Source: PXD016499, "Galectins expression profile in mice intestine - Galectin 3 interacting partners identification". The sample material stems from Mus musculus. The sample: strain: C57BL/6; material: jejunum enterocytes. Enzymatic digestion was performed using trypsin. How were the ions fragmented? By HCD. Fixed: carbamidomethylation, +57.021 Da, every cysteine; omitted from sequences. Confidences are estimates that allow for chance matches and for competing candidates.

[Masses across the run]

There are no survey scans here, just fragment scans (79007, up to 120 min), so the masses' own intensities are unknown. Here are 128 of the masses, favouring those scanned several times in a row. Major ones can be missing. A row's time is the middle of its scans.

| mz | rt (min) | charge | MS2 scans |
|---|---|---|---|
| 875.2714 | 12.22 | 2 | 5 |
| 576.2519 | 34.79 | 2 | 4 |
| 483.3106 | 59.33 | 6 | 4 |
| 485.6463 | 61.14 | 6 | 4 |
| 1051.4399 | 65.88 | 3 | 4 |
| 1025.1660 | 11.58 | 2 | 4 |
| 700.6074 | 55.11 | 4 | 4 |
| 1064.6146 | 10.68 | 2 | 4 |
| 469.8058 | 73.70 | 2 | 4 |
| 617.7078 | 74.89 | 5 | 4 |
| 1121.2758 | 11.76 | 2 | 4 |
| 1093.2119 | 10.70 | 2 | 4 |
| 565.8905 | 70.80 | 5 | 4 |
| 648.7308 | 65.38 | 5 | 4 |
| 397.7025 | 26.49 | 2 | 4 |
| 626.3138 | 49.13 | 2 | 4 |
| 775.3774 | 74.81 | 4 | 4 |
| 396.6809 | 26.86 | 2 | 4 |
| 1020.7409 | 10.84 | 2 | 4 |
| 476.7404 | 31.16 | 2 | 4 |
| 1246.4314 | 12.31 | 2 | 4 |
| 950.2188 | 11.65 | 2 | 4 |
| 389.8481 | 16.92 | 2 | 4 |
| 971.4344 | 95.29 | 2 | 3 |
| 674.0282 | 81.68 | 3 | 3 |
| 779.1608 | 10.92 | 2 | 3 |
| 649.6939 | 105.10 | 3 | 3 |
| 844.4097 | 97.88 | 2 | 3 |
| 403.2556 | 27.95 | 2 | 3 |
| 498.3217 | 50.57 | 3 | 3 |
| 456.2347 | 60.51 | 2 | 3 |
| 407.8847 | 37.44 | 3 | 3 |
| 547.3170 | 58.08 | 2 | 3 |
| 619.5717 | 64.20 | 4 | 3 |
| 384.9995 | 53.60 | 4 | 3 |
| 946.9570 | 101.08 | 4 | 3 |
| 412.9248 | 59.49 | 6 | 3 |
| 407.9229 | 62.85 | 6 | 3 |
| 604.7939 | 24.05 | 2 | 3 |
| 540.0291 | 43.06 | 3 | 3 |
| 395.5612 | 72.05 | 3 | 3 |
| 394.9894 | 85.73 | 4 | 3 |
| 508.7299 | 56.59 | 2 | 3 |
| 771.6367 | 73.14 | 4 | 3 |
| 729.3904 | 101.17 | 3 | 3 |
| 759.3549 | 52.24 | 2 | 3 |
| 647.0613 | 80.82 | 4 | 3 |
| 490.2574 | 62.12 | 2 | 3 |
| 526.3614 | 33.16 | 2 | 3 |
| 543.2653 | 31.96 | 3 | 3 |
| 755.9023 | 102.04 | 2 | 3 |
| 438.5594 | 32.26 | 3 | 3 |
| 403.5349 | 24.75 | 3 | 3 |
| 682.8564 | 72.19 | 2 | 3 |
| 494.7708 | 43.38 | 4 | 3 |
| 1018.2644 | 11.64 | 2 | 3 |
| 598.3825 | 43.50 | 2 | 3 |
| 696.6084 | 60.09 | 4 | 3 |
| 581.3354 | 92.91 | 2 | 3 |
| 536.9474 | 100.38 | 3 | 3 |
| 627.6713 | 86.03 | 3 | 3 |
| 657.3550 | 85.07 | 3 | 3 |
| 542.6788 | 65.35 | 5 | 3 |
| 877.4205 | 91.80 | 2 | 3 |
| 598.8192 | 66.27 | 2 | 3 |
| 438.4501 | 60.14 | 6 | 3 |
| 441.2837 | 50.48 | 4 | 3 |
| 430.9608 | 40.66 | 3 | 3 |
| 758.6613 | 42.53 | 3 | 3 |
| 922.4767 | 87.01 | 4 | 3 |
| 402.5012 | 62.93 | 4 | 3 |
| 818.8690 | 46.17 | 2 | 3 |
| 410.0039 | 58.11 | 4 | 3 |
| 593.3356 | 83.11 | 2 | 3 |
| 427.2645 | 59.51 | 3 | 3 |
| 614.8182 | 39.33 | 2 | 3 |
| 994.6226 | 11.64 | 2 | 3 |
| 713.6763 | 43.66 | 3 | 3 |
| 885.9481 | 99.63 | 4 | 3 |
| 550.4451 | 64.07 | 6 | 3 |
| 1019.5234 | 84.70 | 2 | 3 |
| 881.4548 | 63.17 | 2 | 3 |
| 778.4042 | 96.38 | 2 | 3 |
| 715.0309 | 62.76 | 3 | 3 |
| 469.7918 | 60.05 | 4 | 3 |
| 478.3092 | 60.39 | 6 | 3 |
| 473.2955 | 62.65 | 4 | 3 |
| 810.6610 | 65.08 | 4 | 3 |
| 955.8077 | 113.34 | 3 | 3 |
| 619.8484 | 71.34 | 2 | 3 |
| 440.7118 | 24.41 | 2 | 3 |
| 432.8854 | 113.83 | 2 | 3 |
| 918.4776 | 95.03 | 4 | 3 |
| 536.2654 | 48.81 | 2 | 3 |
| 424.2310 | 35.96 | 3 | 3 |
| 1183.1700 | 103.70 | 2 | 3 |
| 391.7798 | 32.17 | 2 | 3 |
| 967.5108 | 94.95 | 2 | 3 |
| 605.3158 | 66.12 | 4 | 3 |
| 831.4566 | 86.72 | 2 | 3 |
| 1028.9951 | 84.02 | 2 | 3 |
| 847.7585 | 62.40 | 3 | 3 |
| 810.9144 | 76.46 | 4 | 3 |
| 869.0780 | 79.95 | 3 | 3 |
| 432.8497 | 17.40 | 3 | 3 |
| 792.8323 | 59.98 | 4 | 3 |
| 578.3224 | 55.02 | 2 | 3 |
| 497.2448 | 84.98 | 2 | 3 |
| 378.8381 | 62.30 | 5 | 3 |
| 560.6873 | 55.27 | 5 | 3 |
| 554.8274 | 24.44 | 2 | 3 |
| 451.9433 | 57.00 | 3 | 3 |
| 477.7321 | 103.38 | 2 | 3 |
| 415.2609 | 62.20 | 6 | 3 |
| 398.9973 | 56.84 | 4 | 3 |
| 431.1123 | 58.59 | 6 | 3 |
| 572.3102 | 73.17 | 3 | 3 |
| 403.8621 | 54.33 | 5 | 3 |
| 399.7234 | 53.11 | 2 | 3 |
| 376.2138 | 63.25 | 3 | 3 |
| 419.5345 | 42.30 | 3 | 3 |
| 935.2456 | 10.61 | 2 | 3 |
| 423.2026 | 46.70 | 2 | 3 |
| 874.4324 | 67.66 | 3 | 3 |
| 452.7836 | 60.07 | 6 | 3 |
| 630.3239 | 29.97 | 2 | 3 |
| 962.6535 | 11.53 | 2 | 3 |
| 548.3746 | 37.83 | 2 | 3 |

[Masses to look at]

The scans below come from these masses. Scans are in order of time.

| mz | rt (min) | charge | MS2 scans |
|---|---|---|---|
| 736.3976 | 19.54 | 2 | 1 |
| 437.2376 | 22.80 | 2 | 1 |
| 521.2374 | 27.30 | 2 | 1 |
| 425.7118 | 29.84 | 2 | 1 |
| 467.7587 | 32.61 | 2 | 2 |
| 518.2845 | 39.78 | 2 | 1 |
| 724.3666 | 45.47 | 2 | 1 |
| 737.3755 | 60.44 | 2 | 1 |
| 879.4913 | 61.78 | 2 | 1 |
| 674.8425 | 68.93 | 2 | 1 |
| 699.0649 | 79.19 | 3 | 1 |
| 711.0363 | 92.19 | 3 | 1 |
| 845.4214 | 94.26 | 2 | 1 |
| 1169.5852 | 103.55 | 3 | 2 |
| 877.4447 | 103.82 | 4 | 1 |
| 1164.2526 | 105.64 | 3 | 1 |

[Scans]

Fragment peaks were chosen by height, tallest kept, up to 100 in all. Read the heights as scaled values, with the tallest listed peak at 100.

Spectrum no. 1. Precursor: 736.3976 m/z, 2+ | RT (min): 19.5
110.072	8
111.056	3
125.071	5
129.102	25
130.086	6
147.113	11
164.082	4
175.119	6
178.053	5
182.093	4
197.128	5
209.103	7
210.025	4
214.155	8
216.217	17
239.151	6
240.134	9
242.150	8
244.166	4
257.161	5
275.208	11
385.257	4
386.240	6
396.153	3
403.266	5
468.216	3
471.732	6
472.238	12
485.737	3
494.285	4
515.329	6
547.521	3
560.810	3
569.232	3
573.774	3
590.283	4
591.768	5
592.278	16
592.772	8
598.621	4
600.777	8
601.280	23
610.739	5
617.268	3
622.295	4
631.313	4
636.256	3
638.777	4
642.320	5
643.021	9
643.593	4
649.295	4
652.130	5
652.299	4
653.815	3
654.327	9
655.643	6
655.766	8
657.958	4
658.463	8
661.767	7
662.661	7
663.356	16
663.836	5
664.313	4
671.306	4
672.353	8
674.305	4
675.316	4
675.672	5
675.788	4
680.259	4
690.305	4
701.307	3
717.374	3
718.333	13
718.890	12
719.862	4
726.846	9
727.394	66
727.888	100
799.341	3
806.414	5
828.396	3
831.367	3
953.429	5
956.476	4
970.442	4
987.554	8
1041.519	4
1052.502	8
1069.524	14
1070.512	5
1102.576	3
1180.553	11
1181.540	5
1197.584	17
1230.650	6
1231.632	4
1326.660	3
Proposed peptides:
#1 QLQDEREAVQKK [almost certain]
Marked peaks: 727.888 is parent-NH3++; 727.394 is parent-H2O++; 129.102 is y1-H2O; 1197.584 is b10; 663.356 is b11++; 1069.524 is b9; 147.113 is y1; 275.208 is y2; 1180.553 is b10-NH3; 654.327 is b11-H2O++; 214.155 is a2; 1052.502 is b9-NH3; 242.150 is b2; 987.554 is y8; 130.086 is y1-NH3; 386.240 is y3-NH3; 1230.650 is y10; 953.429 is b8-NH3; 403.266 is y3; 257.161 is internal QK; 590.283 is b10-H2O++; 494.285 is y8++; 385.257 is y3-H2O; 970.442 is b8; 1102.576 is y9; 485.737 is b8++; 468.216 is b4-NH3

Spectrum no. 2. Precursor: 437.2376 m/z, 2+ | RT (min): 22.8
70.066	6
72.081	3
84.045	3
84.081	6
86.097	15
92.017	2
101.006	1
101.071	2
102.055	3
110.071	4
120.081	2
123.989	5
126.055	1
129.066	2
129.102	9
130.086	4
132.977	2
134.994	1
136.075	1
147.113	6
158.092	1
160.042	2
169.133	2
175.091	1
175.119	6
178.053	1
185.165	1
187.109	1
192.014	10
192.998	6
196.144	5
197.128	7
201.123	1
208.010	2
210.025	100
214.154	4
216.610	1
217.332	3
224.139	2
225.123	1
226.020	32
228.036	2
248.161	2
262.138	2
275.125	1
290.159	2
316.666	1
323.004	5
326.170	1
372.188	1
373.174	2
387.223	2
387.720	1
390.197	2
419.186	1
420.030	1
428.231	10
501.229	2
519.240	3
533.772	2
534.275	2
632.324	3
Proposed peptides:
#1 QIIEQDK [almost certain]
Marked peaks: 86.097 is Imm-L/I; 428.231 is parent-H2O++; 129.102 is y1-H2O; 84.081 is Imm-K-NH3; 147.113 is y1; 130.086 is y1-NH3; 214.154 is a2; 632.324 is y5; 519.240 is y4; 102.055 is Imm-E; 84.045 is Imm-E-H2O; 262.138 is y2; 101.071 is a1; 224.139 is b2-H2O; 390.197 is y3; 501.229 is y4-H2O; 373.174 is y3-NH3; 316.666 is y5++; 372.188 is y3-H2O; 225.123 is b2-NH3

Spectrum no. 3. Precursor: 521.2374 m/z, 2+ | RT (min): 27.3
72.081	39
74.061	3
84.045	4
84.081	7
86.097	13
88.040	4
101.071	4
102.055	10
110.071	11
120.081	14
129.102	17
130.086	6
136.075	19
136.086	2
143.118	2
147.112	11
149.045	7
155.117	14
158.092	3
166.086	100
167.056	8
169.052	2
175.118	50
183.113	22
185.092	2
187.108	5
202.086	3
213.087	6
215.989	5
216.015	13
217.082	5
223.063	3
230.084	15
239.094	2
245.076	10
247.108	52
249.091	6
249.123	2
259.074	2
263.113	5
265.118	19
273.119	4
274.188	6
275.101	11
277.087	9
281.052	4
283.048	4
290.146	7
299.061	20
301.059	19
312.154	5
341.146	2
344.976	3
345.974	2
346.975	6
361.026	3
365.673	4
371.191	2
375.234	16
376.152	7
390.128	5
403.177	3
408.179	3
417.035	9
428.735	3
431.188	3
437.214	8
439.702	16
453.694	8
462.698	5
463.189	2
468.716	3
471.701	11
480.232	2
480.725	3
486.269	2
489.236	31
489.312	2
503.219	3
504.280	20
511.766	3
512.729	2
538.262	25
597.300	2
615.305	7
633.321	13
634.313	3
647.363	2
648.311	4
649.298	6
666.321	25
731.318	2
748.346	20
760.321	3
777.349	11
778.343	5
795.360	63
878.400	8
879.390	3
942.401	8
Proposed peptides:
#1 VM(ox)EQTFDR [almost certain]
Marked peaks: 795.360 is y6; 247.108 is b2; 175.118 is y1; 72.081 is Imm-V; 489.236 is parent-CH4SO++; 666.321 is y5; 538.262 is y4; 183.113 is b2-CH4SO; 439.702 is y7-CH4SO++; 120.081 is Imm-F; 471.701 is y7++; 777.349 is y6-H2O; 102.055 is Imm-E; 437.214 is y3; 942.401 is y7; 878.400 is y7-CH4SO; 290.146 is y2; 376.152 is b3; 649.298 is y5-NH3; 312.154 is b3-CH4SO; 462.698 is y7-H2O++; 778.343 is y6-NH3; 101.071 is Imm-Q; 273.119 is y2-NH3; 648.311 is y5-H2O; 88.040 is Imm-D; 84.045 is Imm-E-H2O; 74.061 is Imm-T; 158.092 is y1-NH3; 512.729 is parent-NH3++; 463.189 is y7-NH3++

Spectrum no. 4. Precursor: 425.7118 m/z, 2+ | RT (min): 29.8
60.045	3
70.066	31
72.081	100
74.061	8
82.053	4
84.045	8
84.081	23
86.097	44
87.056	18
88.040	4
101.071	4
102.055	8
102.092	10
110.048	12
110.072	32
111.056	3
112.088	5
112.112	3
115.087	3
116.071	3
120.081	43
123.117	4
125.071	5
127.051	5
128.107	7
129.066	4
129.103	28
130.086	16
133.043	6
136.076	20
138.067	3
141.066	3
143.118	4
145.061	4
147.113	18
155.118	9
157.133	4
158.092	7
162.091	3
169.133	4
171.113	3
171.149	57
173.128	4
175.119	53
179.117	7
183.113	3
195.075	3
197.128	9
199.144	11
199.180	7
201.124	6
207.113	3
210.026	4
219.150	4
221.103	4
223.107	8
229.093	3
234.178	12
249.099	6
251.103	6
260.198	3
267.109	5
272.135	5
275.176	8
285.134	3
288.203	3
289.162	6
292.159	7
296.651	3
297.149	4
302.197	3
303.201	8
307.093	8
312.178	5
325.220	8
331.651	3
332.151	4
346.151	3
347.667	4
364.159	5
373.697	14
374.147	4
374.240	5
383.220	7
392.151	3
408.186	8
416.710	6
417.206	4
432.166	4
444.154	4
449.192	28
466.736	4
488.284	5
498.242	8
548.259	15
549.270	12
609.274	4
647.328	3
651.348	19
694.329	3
Proposed peptides:
#1 (pyro)-QLQDAHR [highly likely]
Marked peaks: 175.119 is y1; 86.097 is Imm-L/I; 110.072 is Imm-H; 197.128 is a2; 498.242 is y4; 84.045 is a1; 383.220 is y3; 158.092 is y1-NH3; 416.710 is parent-H2O++; 112.088 is Imm-R-NH3; 312.178 is y2; 609.274 is y5-NH3; 417.206 is parent-NH3++; 88.040 is Imm-D; 101.071 is Imm-Q; 207.113 is b2-H2O

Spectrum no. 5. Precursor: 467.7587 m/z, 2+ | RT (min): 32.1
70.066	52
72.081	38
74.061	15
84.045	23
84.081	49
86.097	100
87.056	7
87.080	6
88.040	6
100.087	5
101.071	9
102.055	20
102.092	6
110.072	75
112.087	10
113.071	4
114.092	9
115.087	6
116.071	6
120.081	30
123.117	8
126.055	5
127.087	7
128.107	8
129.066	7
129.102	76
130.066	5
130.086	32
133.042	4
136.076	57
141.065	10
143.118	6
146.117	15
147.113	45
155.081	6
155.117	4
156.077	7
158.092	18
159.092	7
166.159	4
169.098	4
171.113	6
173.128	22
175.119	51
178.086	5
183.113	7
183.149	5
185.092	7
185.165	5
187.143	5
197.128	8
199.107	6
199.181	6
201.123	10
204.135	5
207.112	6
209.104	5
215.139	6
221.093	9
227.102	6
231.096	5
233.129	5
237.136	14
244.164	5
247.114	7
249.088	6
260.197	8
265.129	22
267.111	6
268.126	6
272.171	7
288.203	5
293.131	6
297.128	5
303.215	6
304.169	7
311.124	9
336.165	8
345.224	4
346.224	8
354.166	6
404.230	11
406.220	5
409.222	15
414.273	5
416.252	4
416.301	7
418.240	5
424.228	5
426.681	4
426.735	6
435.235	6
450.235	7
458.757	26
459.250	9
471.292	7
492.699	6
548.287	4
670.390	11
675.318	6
Proposed peptides:
#1 (fo)-VHAQGPGLK [highly likely]
Marked peaks: 86.097 is Imm-L/I; 129.102 is y1-H2O; 110.072 is Imm-H; 70.066 is Imm-P; 84.081 is Imm-K-NH3; 147.113 is y1; 72.081 is Imm-V; 130.086 is y1-NH3; 458.757 is parent-H2O++; 84.045 is Imm-Q-NH3; 265.129 is b2; 237.136 is a2; 670.390 is y7; 404.230 is y8++; 101.071 is Imm-Q; 459.250 is parent-NH3++; 260.197 is y2; 336.165 is b3; 247.114 is b2-H2O; 471.292 is y5; 675.318 is b7; 414.273 is y4

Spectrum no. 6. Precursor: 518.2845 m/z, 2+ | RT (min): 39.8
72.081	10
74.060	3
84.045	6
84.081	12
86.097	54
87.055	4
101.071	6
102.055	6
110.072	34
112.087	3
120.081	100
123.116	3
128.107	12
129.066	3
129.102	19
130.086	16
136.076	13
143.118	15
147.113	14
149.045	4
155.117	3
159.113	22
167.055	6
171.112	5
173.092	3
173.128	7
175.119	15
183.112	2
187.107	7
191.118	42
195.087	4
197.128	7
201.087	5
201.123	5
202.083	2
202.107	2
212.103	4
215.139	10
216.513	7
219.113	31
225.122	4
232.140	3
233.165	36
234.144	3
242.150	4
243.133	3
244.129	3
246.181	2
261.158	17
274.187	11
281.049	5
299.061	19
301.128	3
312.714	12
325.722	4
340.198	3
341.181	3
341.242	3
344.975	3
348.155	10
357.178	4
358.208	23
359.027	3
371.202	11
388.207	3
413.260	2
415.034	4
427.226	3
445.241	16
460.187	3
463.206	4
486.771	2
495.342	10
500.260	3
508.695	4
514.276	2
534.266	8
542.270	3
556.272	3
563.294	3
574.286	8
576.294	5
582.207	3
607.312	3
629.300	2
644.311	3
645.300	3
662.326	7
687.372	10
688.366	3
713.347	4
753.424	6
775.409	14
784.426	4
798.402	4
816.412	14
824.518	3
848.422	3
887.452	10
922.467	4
Proposed peptides:
#1 LFLQYHSK [almost certain]
Marked peaks: 120.081 is Imm-F; 86.097 is Imm-L/I; 233.165 is a2; 110.072 is Imm-H; 129.102 is y1-H2O; 261.158 is b2; 130.086 is y1-NH3; 775.409 is y6; 147.113 is y1; 136.076 is Imm-Y; 84.081 is Imm-K-NH3; 371.202 is y3; 534.266 is y4; 662.326 is y5; 101.071 is Imm-Q; 84.045 is Imm-Q-NH3; 922.467 is y7; 234.144 is y2; 645.300 is y5-NH3; 542.270 is internal LQYH; 388.207 is y6++; 644.311 is y5-H2O

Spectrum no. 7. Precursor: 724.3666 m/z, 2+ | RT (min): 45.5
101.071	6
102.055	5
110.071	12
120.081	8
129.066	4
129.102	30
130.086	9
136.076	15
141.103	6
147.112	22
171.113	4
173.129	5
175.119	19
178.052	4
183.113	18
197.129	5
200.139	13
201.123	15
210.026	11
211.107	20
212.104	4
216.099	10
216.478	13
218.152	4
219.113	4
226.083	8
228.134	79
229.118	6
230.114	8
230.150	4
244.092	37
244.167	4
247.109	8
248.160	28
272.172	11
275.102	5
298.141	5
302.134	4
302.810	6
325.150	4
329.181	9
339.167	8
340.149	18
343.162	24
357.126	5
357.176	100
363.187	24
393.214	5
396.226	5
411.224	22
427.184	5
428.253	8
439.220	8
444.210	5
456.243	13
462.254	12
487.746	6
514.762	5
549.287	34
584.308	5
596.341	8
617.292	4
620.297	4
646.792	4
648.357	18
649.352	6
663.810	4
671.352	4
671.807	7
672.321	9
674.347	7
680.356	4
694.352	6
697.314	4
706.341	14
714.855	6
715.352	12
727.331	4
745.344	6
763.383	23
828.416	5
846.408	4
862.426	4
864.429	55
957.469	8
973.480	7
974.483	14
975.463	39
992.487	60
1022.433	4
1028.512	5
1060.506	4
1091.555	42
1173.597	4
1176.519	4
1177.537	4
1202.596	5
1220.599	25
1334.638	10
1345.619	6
Proposed peptides:
#1 INEVQTDVSVDTK [almost certain]
Marked peaks: 357.176 is b3; 228.134 is b2; 992.487 is y9; 864.429 is y8; 1091.555 is y10; 975.463 is y9-NH3; 244.092 is internal NE; 549.287 is y5; 129.102 is y1-H2O; 248.160 is y2; 1220.599 is y11; 363.187 is y3; 343.162 is internal NEV; 763.383 is y7; 147.112 is y1; 211.107 is b2-NH3; 648.357 is y6; 340.149 is b3-NH3; 201.123 is internal EV-CO; 974.483 is y9-H2O; 200.139 is a2; 456.243 is b4; 462.254 is y4; 1334.638 is y12; 216.099 is internal NE-CO; 130.086 is y1-NH3; 329.181 is a3; 439.220 is b4-NH3; 230.114 is internal QT; 428.253 is a4; 226.083 is internal NE-H2O; 339.167 is b3-H2O; 101.071 is Imm-Q; 487.746 is y9-H2O++; 229.118 is internal EV; 1202.596 is y11-H2O; 444.210 is internal VQTD; 102.055 is Imm-E; 584.308 is b5; 212.104 is internal QT-H2O; 325.150 is internal NEV-H2O; 302.134 is internal DVS; 230.150 is y2-H2O

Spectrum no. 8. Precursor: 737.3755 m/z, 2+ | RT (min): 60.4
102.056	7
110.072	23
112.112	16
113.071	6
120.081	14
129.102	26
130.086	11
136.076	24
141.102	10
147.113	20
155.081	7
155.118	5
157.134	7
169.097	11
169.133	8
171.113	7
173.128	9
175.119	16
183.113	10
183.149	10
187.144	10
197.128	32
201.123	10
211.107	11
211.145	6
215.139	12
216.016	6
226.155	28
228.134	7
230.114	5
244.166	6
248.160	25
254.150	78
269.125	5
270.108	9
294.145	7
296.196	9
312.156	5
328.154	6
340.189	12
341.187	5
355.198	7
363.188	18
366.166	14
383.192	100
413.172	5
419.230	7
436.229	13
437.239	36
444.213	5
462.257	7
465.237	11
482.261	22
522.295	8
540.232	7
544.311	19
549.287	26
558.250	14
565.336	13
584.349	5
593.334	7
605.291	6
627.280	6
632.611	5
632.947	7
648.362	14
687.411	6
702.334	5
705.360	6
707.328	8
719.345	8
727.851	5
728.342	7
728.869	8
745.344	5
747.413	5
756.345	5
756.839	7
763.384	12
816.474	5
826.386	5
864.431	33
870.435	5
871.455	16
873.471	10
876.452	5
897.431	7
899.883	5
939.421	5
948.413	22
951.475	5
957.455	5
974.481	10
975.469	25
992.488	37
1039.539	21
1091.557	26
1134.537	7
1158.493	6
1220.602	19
Compared with scan 7, this peptide measures about 26.02 Da heavier. Recurring here: scan 7's y4, y5, y6, y7, y8, y9, y10 and y11. Moved by the same mass: that scan's b2 to 254.150, b3 to 383.192, b4 to 482.261.
Proposed peptides:
#1 (+26)-INEVQTDVSVDTK [highly likely]
Marked peaks: 383.192 is b3; 254.150 is b2; 992.488 is y9; 864.431 is y8; 226.155 is a2; 129.102 is y1-H2O; 549.287 is y5; 1091.557 is y10; 248.160 is y2; 975.469 is y9-NH3; 482.261 is b4; 147.113 is y1; 1220.602 is y11; 363.188 is y3; 112.112 is a1; 648.362 is y6; 366.166 is b3-NH3; 763.384 is y7; 465.237 is b4-NH3; 130.086 is y1-NH3; 974.481 is y9-H2O; 728.869 is parent-NH3++; 102.056 is Imm-E; 228.134 is internal VQ; 462.257 is y4; 355.198 is a3; 826.386 is b7; 230.114 is internal QT; 444.213 is internal VQTD

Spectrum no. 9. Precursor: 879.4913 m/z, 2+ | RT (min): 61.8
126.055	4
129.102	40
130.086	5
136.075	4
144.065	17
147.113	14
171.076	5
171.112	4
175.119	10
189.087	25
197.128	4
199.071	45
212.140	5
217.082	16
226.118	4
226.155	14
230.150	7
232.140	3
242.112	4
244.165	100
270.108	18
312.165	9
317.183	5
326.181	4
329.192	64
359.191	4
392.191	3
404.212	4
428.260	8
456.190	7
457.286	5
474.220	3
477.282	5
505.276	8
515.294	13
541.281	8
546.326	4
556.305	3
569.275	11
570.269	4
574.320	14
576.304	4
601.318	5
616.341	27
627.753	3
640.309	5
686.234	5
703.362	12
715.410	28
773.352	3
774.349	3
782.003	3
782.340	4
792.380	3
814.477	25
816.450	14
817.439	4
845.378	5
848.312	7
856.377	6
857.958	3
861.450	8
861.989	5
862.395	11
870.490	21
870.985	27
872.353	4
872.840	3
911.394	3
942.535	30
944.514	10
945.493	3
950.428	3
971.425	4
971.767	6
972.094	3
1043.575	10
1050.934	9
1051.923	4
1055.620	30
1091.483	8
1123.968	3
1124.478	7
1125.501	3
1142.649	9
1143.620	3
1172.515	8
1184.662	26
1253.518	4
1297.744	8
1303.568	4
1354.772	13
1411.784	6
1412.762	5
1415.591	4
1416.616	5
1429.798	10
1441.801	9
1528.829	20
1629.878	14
Proposed peptides:
#1 KTSSGLELQVVTSVPGR [almost certain]
Marked peaks: 329.192 is y3; 942.535 is y9; 1055.620 is y10; 715.410 is y7; 616.341 is y6; 870.985 is parent-NH3++; 1184.662 is y11; 814.477 is y8; 189.087 is internal TS; 870.490 is parent-H2O++; 1528.829 is y15; 574.320 is b6; 1629.878 is y16; 816.450 is b8; 1354.772 is y13; 515.294 is y5; 703.362 is b7; 1429.798 is b14; 175.119 is y1; 1043.575 is b10; 944.514 is b9; 1441.801 is y14; 312.165 is y3-NH3; 1142.649 is b11; 428.260 is y4; 1297.744 is y12; 230.150 is b2; 1411.784 is b14-H2O; 171.076 is internal TS-H2O; 212.140 is b2-H2O; 1412.762 is b14-NH3; 317.183 is b3; 546.326 is a6; 197.128 is internal VP; 171.112 is internal GL; 404.212 is b4; 232.140 is y2; 556.305 is b6-H2O

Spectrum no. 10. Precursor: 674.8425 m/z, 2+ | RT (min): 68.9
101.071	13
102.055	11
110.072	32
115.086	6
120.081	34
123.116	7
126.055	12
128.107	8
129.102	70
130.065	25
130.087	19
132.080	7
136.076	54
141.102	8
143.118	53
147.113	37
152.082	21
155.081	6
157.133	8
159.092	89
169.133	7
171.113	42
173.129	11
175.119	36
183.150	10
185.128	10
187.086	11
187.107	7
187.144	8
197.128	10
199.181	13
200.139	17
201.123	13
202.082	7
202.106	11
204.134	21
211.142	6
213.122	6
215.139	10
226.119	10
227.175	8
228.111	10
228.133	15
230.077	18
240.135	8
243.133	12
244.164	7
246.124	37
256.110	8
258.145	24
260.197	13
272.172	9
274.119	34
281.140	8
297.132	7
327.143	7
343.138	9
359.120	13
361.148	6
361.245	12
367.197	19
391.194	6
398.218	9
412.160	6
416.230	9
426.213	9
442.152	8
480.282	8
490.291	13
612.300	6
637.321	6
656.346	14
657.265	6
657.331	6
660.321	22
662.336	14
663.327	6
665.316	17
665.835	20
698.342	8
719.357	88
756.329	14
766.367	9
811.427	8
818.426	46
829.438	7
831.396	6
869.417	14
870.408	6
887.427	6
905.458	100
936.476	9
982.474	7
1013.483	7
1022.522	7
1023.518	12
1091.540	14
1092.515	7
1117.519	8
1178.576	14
Proposed peptides:
#1 GLSWSVGGDETIK [almost certain]
Marked peaks: 905.458 is y9; 159.092 is Imm-W; 719.357 is y7; 129.102 is y1-H2O; 143.118 is a2; 818.426 is y8; 171.113 is b2; 147.113 is y1; 258.145 is b3; 665.835 is parent-H2O++; 130.087 is y1-NH3; 230.077 is internal GGD; 1178.576 is y11; 1091.540 is y10; 662.336 is y6; 359.120 is internal GGDE; 260.197 is y2; 490.291 is y4; 361.245 is y3; 102.055 is Imm-E; 343.138 is internal SWS-H2O; 426.213 is b4-H2O; 240.135 is b3-H2O; 361.148 is internal SWS; 637.321 is y12-H2O++

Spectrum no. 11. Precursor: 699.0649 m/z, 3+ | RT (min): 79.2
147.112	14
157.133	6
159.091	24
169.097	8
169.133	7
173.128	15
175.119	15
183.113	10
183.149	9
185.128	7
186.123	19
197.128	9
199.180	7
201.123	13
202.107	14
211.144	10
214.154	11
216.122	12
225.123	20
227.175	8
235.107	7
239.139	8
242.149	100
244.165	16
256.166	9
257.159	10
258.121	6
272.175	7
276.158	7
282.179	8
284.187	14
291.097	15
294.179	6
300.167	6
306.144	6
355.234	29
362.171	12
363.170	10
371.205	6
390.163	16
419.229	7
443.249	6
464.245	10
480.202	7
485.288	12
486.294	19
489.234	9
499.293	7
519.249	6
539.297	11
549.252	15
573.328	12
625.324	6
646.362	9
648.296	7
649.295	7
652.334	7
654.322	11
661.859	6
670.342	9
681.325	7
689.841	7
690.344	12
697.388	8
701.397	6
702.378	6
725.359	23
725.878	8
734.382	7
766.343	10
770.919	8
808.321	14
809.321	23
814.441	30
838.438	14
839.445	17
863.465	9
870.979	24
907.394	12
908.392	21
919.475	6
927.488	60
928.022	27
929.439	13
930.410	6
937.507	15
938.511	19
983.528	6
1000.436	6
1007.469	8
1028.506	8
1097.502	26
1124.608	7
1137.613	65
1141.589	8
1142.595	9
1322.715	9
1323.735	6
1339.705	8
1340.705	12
Proposed peptides:
#1 IQILSFAGKPLPQESPIEK [almost certain]
Marked peaks: 242.149 is b2; 1137.613 is y10; 927.488 is y8; 814.441 is y15++; 355.234 is b3; 870.979 is y16++; 225.123 is b2-NH3; 486.294 is y4; 147.112 is y1; 573.328 is y5; 214.154 is a2; 464.245 is y8++; 257.159 is internal AGK; 1322.715 is y12; 697.388 is y13++; 770.919 is y14++; 419.229 is internal LSFA; 652.334 is internal PLPQES; 276.158 is y2; 702.378 is y6; 661.859 is y12++; 306.144 is internal SFA

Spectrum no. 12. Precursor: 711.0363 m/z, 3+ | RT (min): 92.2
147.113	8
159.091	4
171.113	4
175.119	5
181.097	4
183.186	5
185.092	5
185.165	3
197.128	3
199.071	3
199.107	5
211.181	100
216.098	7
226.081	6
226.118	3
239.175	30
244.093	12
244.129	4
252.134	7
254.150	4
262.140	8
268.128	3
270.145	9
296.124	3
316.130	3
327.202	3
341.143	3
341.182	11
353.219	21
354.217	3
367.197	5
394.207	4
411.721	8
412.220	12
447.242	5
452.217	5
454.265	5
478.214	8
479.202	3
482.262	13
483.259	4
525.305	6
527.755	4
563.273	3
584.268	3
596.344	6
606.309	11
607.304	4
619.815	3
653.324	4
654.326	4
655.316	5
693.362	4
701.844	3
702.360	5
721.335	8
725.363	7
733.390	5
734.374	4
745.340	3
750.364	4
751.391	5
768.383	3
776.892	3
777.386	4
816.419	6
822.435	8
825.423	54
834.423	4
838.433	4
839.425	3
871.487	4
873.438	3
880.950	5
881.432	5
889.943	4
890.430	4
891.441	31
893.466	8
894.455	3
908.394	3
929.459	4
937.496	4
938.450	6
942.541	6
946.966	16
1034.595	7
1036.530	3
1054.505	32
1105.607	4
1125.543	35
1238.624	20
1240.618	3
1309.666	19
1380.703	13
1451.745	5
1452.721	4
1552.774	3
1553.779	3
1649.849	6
Proposed peptides:
#1 (+26)-VINEPTAAALAYGLDKSEDK [highly likely]
Marked peaks: 211.181 is a2; 825.423 is y16++; 1125.543 is y10; 1054.505 is y9; 891.441 is y8; 239.175 is b2; 353.219 is b3; 1238.624 is y11; 1309.666 is y12; 946.966 is y18++; 1380.703 is y13; 482.262 is b4; 244.093 is internal NE; 412.220 is internal PTAAA; 606.309 is y5; 341.182 is internal PTAA; 270.145 is internal PTA; 262.140 is y2; 478.214 is y4; 822.435 is b8; 721.335 is y6; 893.466 is b9; 147.113 is y1; 216.098 is internal NE-CO; 252.134 is internal PTA-H2O; 525.305 is internal PTAAAL; 938.450 is y18-NH3++; 226.081 is internal NE-H2O; 1649.849 is y16; 454.265 is a4; 1451.745 is y14; 751.391 is b7; 733.390 is b7-H2O; 199.107 is internal PT; 881.432 is y17-NH3++; 834.423 is y7; 734.374 is b7-NH3; 889.943 is y17++; 527.755 is y9++; 181.097 is internal PT-H2O; 171.113 is internal GL; 244.129 is y2-H2O; 563.273 is y10++; 776.892 is y15++; 1553.779 is y15 M+1; 341.143 is internal NEP; 327.202 is internal AAAL; 768.383 is y15-NH3++; 1552.774 is y15; 873.438 is y8-H2O; 619.815 is y11++

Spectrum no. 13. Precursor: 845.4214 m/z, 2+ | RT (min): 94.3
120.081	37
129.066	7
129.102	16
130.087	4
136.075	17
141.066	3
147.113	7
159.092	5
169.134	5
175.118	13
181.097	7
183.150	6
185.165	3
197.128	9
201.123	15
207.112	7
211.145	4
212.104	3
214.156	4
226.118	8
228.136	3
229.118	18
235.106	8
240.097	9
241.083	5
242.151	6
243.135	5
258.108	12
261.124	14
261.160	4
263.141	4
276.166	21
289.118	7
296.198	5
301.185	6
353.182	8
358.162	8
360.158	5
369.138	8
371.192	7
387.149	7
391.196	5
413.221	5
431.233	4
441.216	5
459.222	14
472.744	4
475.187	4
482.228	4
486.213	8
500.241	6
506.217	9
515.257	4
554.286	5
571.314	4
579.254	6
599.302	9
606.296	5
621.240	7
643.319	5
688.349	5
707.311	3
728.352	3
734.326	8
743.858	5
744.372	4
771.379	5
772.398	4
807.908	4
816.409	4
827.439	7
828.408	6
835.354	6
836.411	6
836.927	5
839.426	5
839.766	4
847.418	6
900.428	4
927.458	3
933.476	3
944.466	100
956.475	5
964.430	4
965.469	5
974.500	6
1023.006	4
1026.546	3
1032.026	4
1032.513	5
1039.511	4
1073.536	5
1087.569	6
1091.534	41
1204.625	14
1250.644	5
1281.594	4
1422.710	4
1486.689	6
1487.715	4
Proposed peptides:
#1 VEEQLFPLIDDDTR [almost certain]
Marked peaks: 944.466 is y8; 1091.534 is y9; 120.081 is Imm-F; 276.166 is y2; 229.118 is b2; 201.123 is a2; 1204.625 is y10; 175.118 is y1; 258.108 is internal EQ; 240.097 is internal EQ-H2O; 506.217 is y4; 599.302 is b5; 353.182 is internal EQL-H2O; 486.213 is b4; 358.162 is b3; 369.138 is internal EEQ-H2O; 734.326 is y6; 387.149 is internal EEQ; 621.240 is y5; 371.192 is internal EQL; 836.411 is parent-H2O++; 847.418 is y7; 183.150 is internal PL-CO; 242.151 is internal QL; 391.196 is y3; 1073.536 is y9-H2O; 261.160 is internal LF; 211.145 is internal PL; 472.744 is y8++; 214.156 is internal QL-CO; 927.458 is y8-NH3; 728.352 is b6-H2O

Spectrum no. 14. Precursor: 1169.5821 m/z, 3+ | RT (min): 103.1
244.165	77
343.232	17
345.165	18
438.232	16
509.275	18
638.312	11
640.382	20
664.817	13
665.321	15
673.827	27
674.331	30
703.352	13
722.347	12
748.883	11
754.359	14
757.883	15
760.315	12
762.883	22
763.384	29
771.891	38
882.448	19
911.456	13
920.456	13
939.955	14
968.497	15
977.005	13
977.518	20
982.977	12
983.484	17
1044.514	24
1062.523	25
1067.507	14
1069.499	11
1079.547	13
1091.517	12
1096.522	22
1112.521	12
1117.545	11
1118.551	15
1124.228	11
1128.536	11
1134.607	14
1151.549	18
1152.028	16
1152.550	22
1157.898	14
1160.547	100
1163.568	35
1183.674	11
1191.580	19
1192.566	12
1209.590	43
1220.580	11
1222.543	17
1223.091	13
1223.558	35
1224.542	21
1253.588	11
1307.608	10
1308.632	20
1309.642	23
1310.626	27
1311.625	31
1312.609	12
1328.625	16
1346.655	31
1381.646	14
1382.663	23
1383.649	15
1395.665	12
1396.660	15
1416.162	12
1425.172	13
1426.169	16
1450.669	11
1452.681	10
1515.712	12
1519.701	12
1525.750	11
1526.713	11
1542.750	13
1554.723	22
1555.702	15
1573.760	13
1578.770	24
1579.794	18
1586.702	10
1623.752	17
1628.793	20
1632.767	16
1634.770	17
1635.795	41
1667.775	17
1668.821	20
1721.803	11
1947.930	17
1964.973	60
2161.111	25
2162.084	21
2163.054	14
Proposed peptides:
#1 HPQELLASADFHPVPSIIGFNNDEYGW(ox)IVPK [less likely]
Marked peaks: 244.165 is y2; 1964.973 is y17; 1209.590 is b11; 771.891 is b14++; 1163.568 is parent-H2O+++; 1346.655 is b12; 674.331 is b12++ M+1; 763.384 is b14-NH3++; 673.827 is b12++; 1062.523 is b10; 2161.111 is y19; 1044.514 is b10-H2O; 762.883 is b14-H2O++; 1554.723 is y13; 882.448 is y15-NH3++; 1191.580 is b11-H2O; 345.165 is b3-H2O; 1947.930 is y17-NH3; 343.232 is y3; 1667.775 is y14; 983.484 is y17++ M+1; 1623.752 is b29-NH3++; 1328.625 is b12-H2O; 665.321 is b12-NH3++; 968.497 is b18-NH3++; 1396.660 is b25++; 977.005 is b18++; 664.817 is b12-H2O++; 1425.172 is b26++; 911.456 is b17-H2O++; 920.456 is b17++; 1542.750 is b14; 1223.091 is y21++; 1573.760 is b28-H2O++; 982.977 is y17++; 1416.162 is b26-H2O++; 1192.566 is b11-NH3; 722.347 is b13++; 1525.750 is b14-NH3

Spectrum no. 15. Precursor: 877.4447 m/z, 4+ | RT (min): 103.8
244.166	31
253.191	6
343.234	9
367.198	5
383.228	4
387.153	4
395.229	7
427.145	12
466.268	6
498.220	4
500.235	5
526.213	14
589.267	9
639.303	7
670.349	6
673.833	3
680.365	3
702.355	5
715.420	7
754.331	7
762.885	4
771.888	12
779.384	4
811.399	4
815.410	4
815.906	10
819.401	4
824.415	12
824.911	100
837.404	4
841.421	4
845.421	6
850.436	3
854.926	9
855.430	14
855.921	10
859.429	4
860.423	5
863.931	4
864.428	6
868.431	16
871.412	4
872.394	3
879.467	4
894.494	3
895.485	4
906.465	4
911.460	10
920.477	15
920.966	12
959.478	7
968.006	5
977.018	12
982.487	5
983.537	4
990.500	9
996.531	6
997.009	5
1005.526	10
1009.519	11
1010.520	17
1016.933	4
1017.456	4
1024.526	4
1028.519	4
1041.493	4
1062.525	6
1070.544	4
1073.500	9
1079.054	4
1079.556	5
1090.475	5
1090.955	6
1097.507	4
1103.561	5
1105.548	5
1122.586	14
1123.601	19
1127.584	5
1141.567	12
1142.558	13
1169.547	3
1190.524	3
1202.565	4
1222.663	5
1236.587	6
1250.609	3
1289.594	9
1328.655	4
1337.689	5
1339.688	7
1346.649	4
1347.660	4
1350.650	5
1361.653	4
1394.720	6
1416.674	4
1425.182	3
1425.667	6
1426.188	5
Proposed peptides:
#1 HPQELLASADFHPVPSIIGFNNDEYGW(ox)IVPK [about even]
Marked peaks: 244.166 is y2; 920.477 is b17++; 855.430 is b16-NH3++; 977.018 is b18++; 771.888 is b14++; 1005.526 is b19++; 911.460 is b17-H2O++; 854.926 is b16-H2O++; 990.500 is y8-NH3; 343.234 is y3; 715.420 is y6; 1062.525 is b10; 1236.587 is y10; 996.531 is b19-H2O++; 864.428 is b16++ M+1; 1079.556 is b20++ M+1; 1350.650 is y11; 968.006 is b18-H2O++; 1127.584 is b21-NH3++; 997.009 is b19-NH3++; 762.885 is b14-H2O++; 863.931 is b16++; 859.429 is b8-NH3; 1416.674 is b26-NH3++; 1070.544 is b20-NH3++; 1347.660 is b12 M+1; 811.399 is b15-H2O++; 1328.655 is b12-H2O; 1346.649 is b12; 1079.054 is b20++; 673.833 is b12++; 1250.609 is b23++; 1425.182 is b26++

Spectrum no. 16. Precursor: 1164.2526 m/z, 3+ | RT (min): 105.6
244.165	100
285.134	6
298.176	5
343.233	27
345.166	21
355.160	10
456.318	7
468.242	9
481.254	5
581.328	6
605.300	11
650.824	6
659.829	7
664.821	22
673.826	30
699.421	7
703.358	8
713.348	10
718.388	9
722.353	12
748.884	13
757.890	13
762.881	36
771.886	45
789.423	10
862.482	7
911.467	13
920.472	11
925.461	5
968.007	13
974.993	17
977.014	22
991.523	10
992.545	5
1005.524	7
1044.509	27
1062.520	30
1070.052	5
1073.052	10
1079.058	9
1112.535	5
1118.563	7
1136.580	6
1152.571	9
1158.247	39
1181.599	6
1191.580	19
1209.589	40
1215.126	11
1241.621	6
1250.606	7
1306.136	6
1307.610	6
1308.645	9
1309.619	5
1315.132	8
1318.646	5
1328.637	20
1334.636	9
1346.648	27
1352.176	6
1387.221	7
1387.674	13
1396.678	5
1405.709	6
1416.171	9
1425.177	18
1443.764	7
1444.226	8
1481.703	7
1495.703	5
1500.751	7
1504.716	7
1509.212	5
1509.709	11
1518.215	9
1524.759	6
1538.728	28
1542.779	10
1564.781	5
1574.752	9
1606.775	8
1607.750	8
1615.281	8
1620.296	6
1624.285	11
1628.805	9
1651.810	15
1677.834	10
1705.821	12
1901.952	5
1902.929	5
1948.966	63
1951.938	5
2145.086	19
Proposed peptides:
#1 HPQELLASADFHPVPSIIGFNNDEYGWIVPK [almost certain]
Marked peaks: 244.165 is y2; 1948.966 is y17; 771.886 is b14++; 1209.589 is b11; 1158.247 is parent-H2O+++; 762.881 is b14-H2O++; 1062.520 is b10; 673.826 is b12++; 1538.728 is y13; 343.233 is y3; 1346.648 is b12; 1044.509 is b10-H2O; 977.014 is b18++; 664.821 is b12-H2O++; 345.166 is b3-H2O; 1328.637 is b12-H2O; 2145.086 is y19; 1191.580 is b11-H2O; 1425.177 is b26++; 974.993 is y17++; 1651.810 is y14; 968.007 is b18-H2O++; 1387.674 is b25-H2O++; 911.467 is b17-H2O++; 722.353 is b13++; 920.472 is b17++; 1624.285 is b29++; 605.300 is b5; 1509.709 is b27-NH3++; 1215.126 is y21++; 1073.052 is y19++; 1542.779 is b14; 991.523 is y8; 713.348 is b13-H2O++; 789.423 is b7; 355.160 is internal PQE; 1574.752 is b28++; 1416.171 is b26-H2O++; 1518.215 is b27++; 1079.058 is b20++; 1334.636 is y11; 468.242 is internal PQEL; 718.388 is b6; 1628.805 is y29++; 1615.281 is b29-H2O++; 1315.132 is b24++; 456.318 is y4; 862.482 is y7; 1250.606 is b23++; 699.421 is y6; 1005.524 is b19++; 1481.703 is y12; 1118.563 is y30+++; 285.134 is internal FH; 1181.599 is a11; 1306.136 is b24-H2O++; 1620.296 is y29-NH3++; 1524.759 is b14-H2O; 581.328 is internal PQELL; 1241.621 is b23-H2O++; 1509.212 is b27-H2O++; 1070.052 is b20-H2O++; 1564.781 is y28++; 481.254 is internal FHPV; 1396.678 is b25++; 298.176 is internal PSI; 1318.646 is a12

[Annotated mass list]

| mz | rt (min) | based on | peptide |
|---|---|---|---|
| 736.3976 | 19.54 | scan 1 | QLQDEREAVQKK |
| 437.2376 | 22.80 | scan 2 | QIIEQDK |
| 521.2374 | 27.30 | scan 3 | VM(ox)EQTFDR |
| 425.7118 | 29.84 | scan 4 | (pyro)-QLQDAHR |
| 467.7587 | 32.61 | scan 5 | (fo)-VHAQGPGLK |
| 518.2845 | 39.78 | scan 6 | LFLQYHSK |
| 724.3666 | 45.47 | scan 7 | INEVQTDVSVDTK |
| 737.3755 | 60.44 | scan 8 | (+26)-INEVQTDVSVDTK |
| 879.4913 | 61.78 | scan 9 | KTSSGLELQVVTSVPGR |
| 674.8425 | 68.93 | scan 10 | GLSWSVGGDETIK |
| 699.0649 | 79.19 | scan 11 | IQILSFAGKPLPQESPIEK |
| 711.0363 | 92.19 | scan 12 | (+26)-VINEPTAAALAYGLDKSEDK |
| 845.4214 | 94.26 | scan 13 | VEEQLFPLIDDDTR |
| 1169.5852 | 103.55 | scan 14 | HPQELLASADFHPVPSIIGFNNDEYGW(ox)IVPK (only a guess) |
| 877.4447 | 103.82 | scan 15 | HPQELLASADFHPVPSIIGFNNDEYGW(ox)IVPK (only a guess) |
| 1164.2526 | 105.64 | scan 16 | HPQELLASADFHPVPSIIGFNNDEYGWIVPK |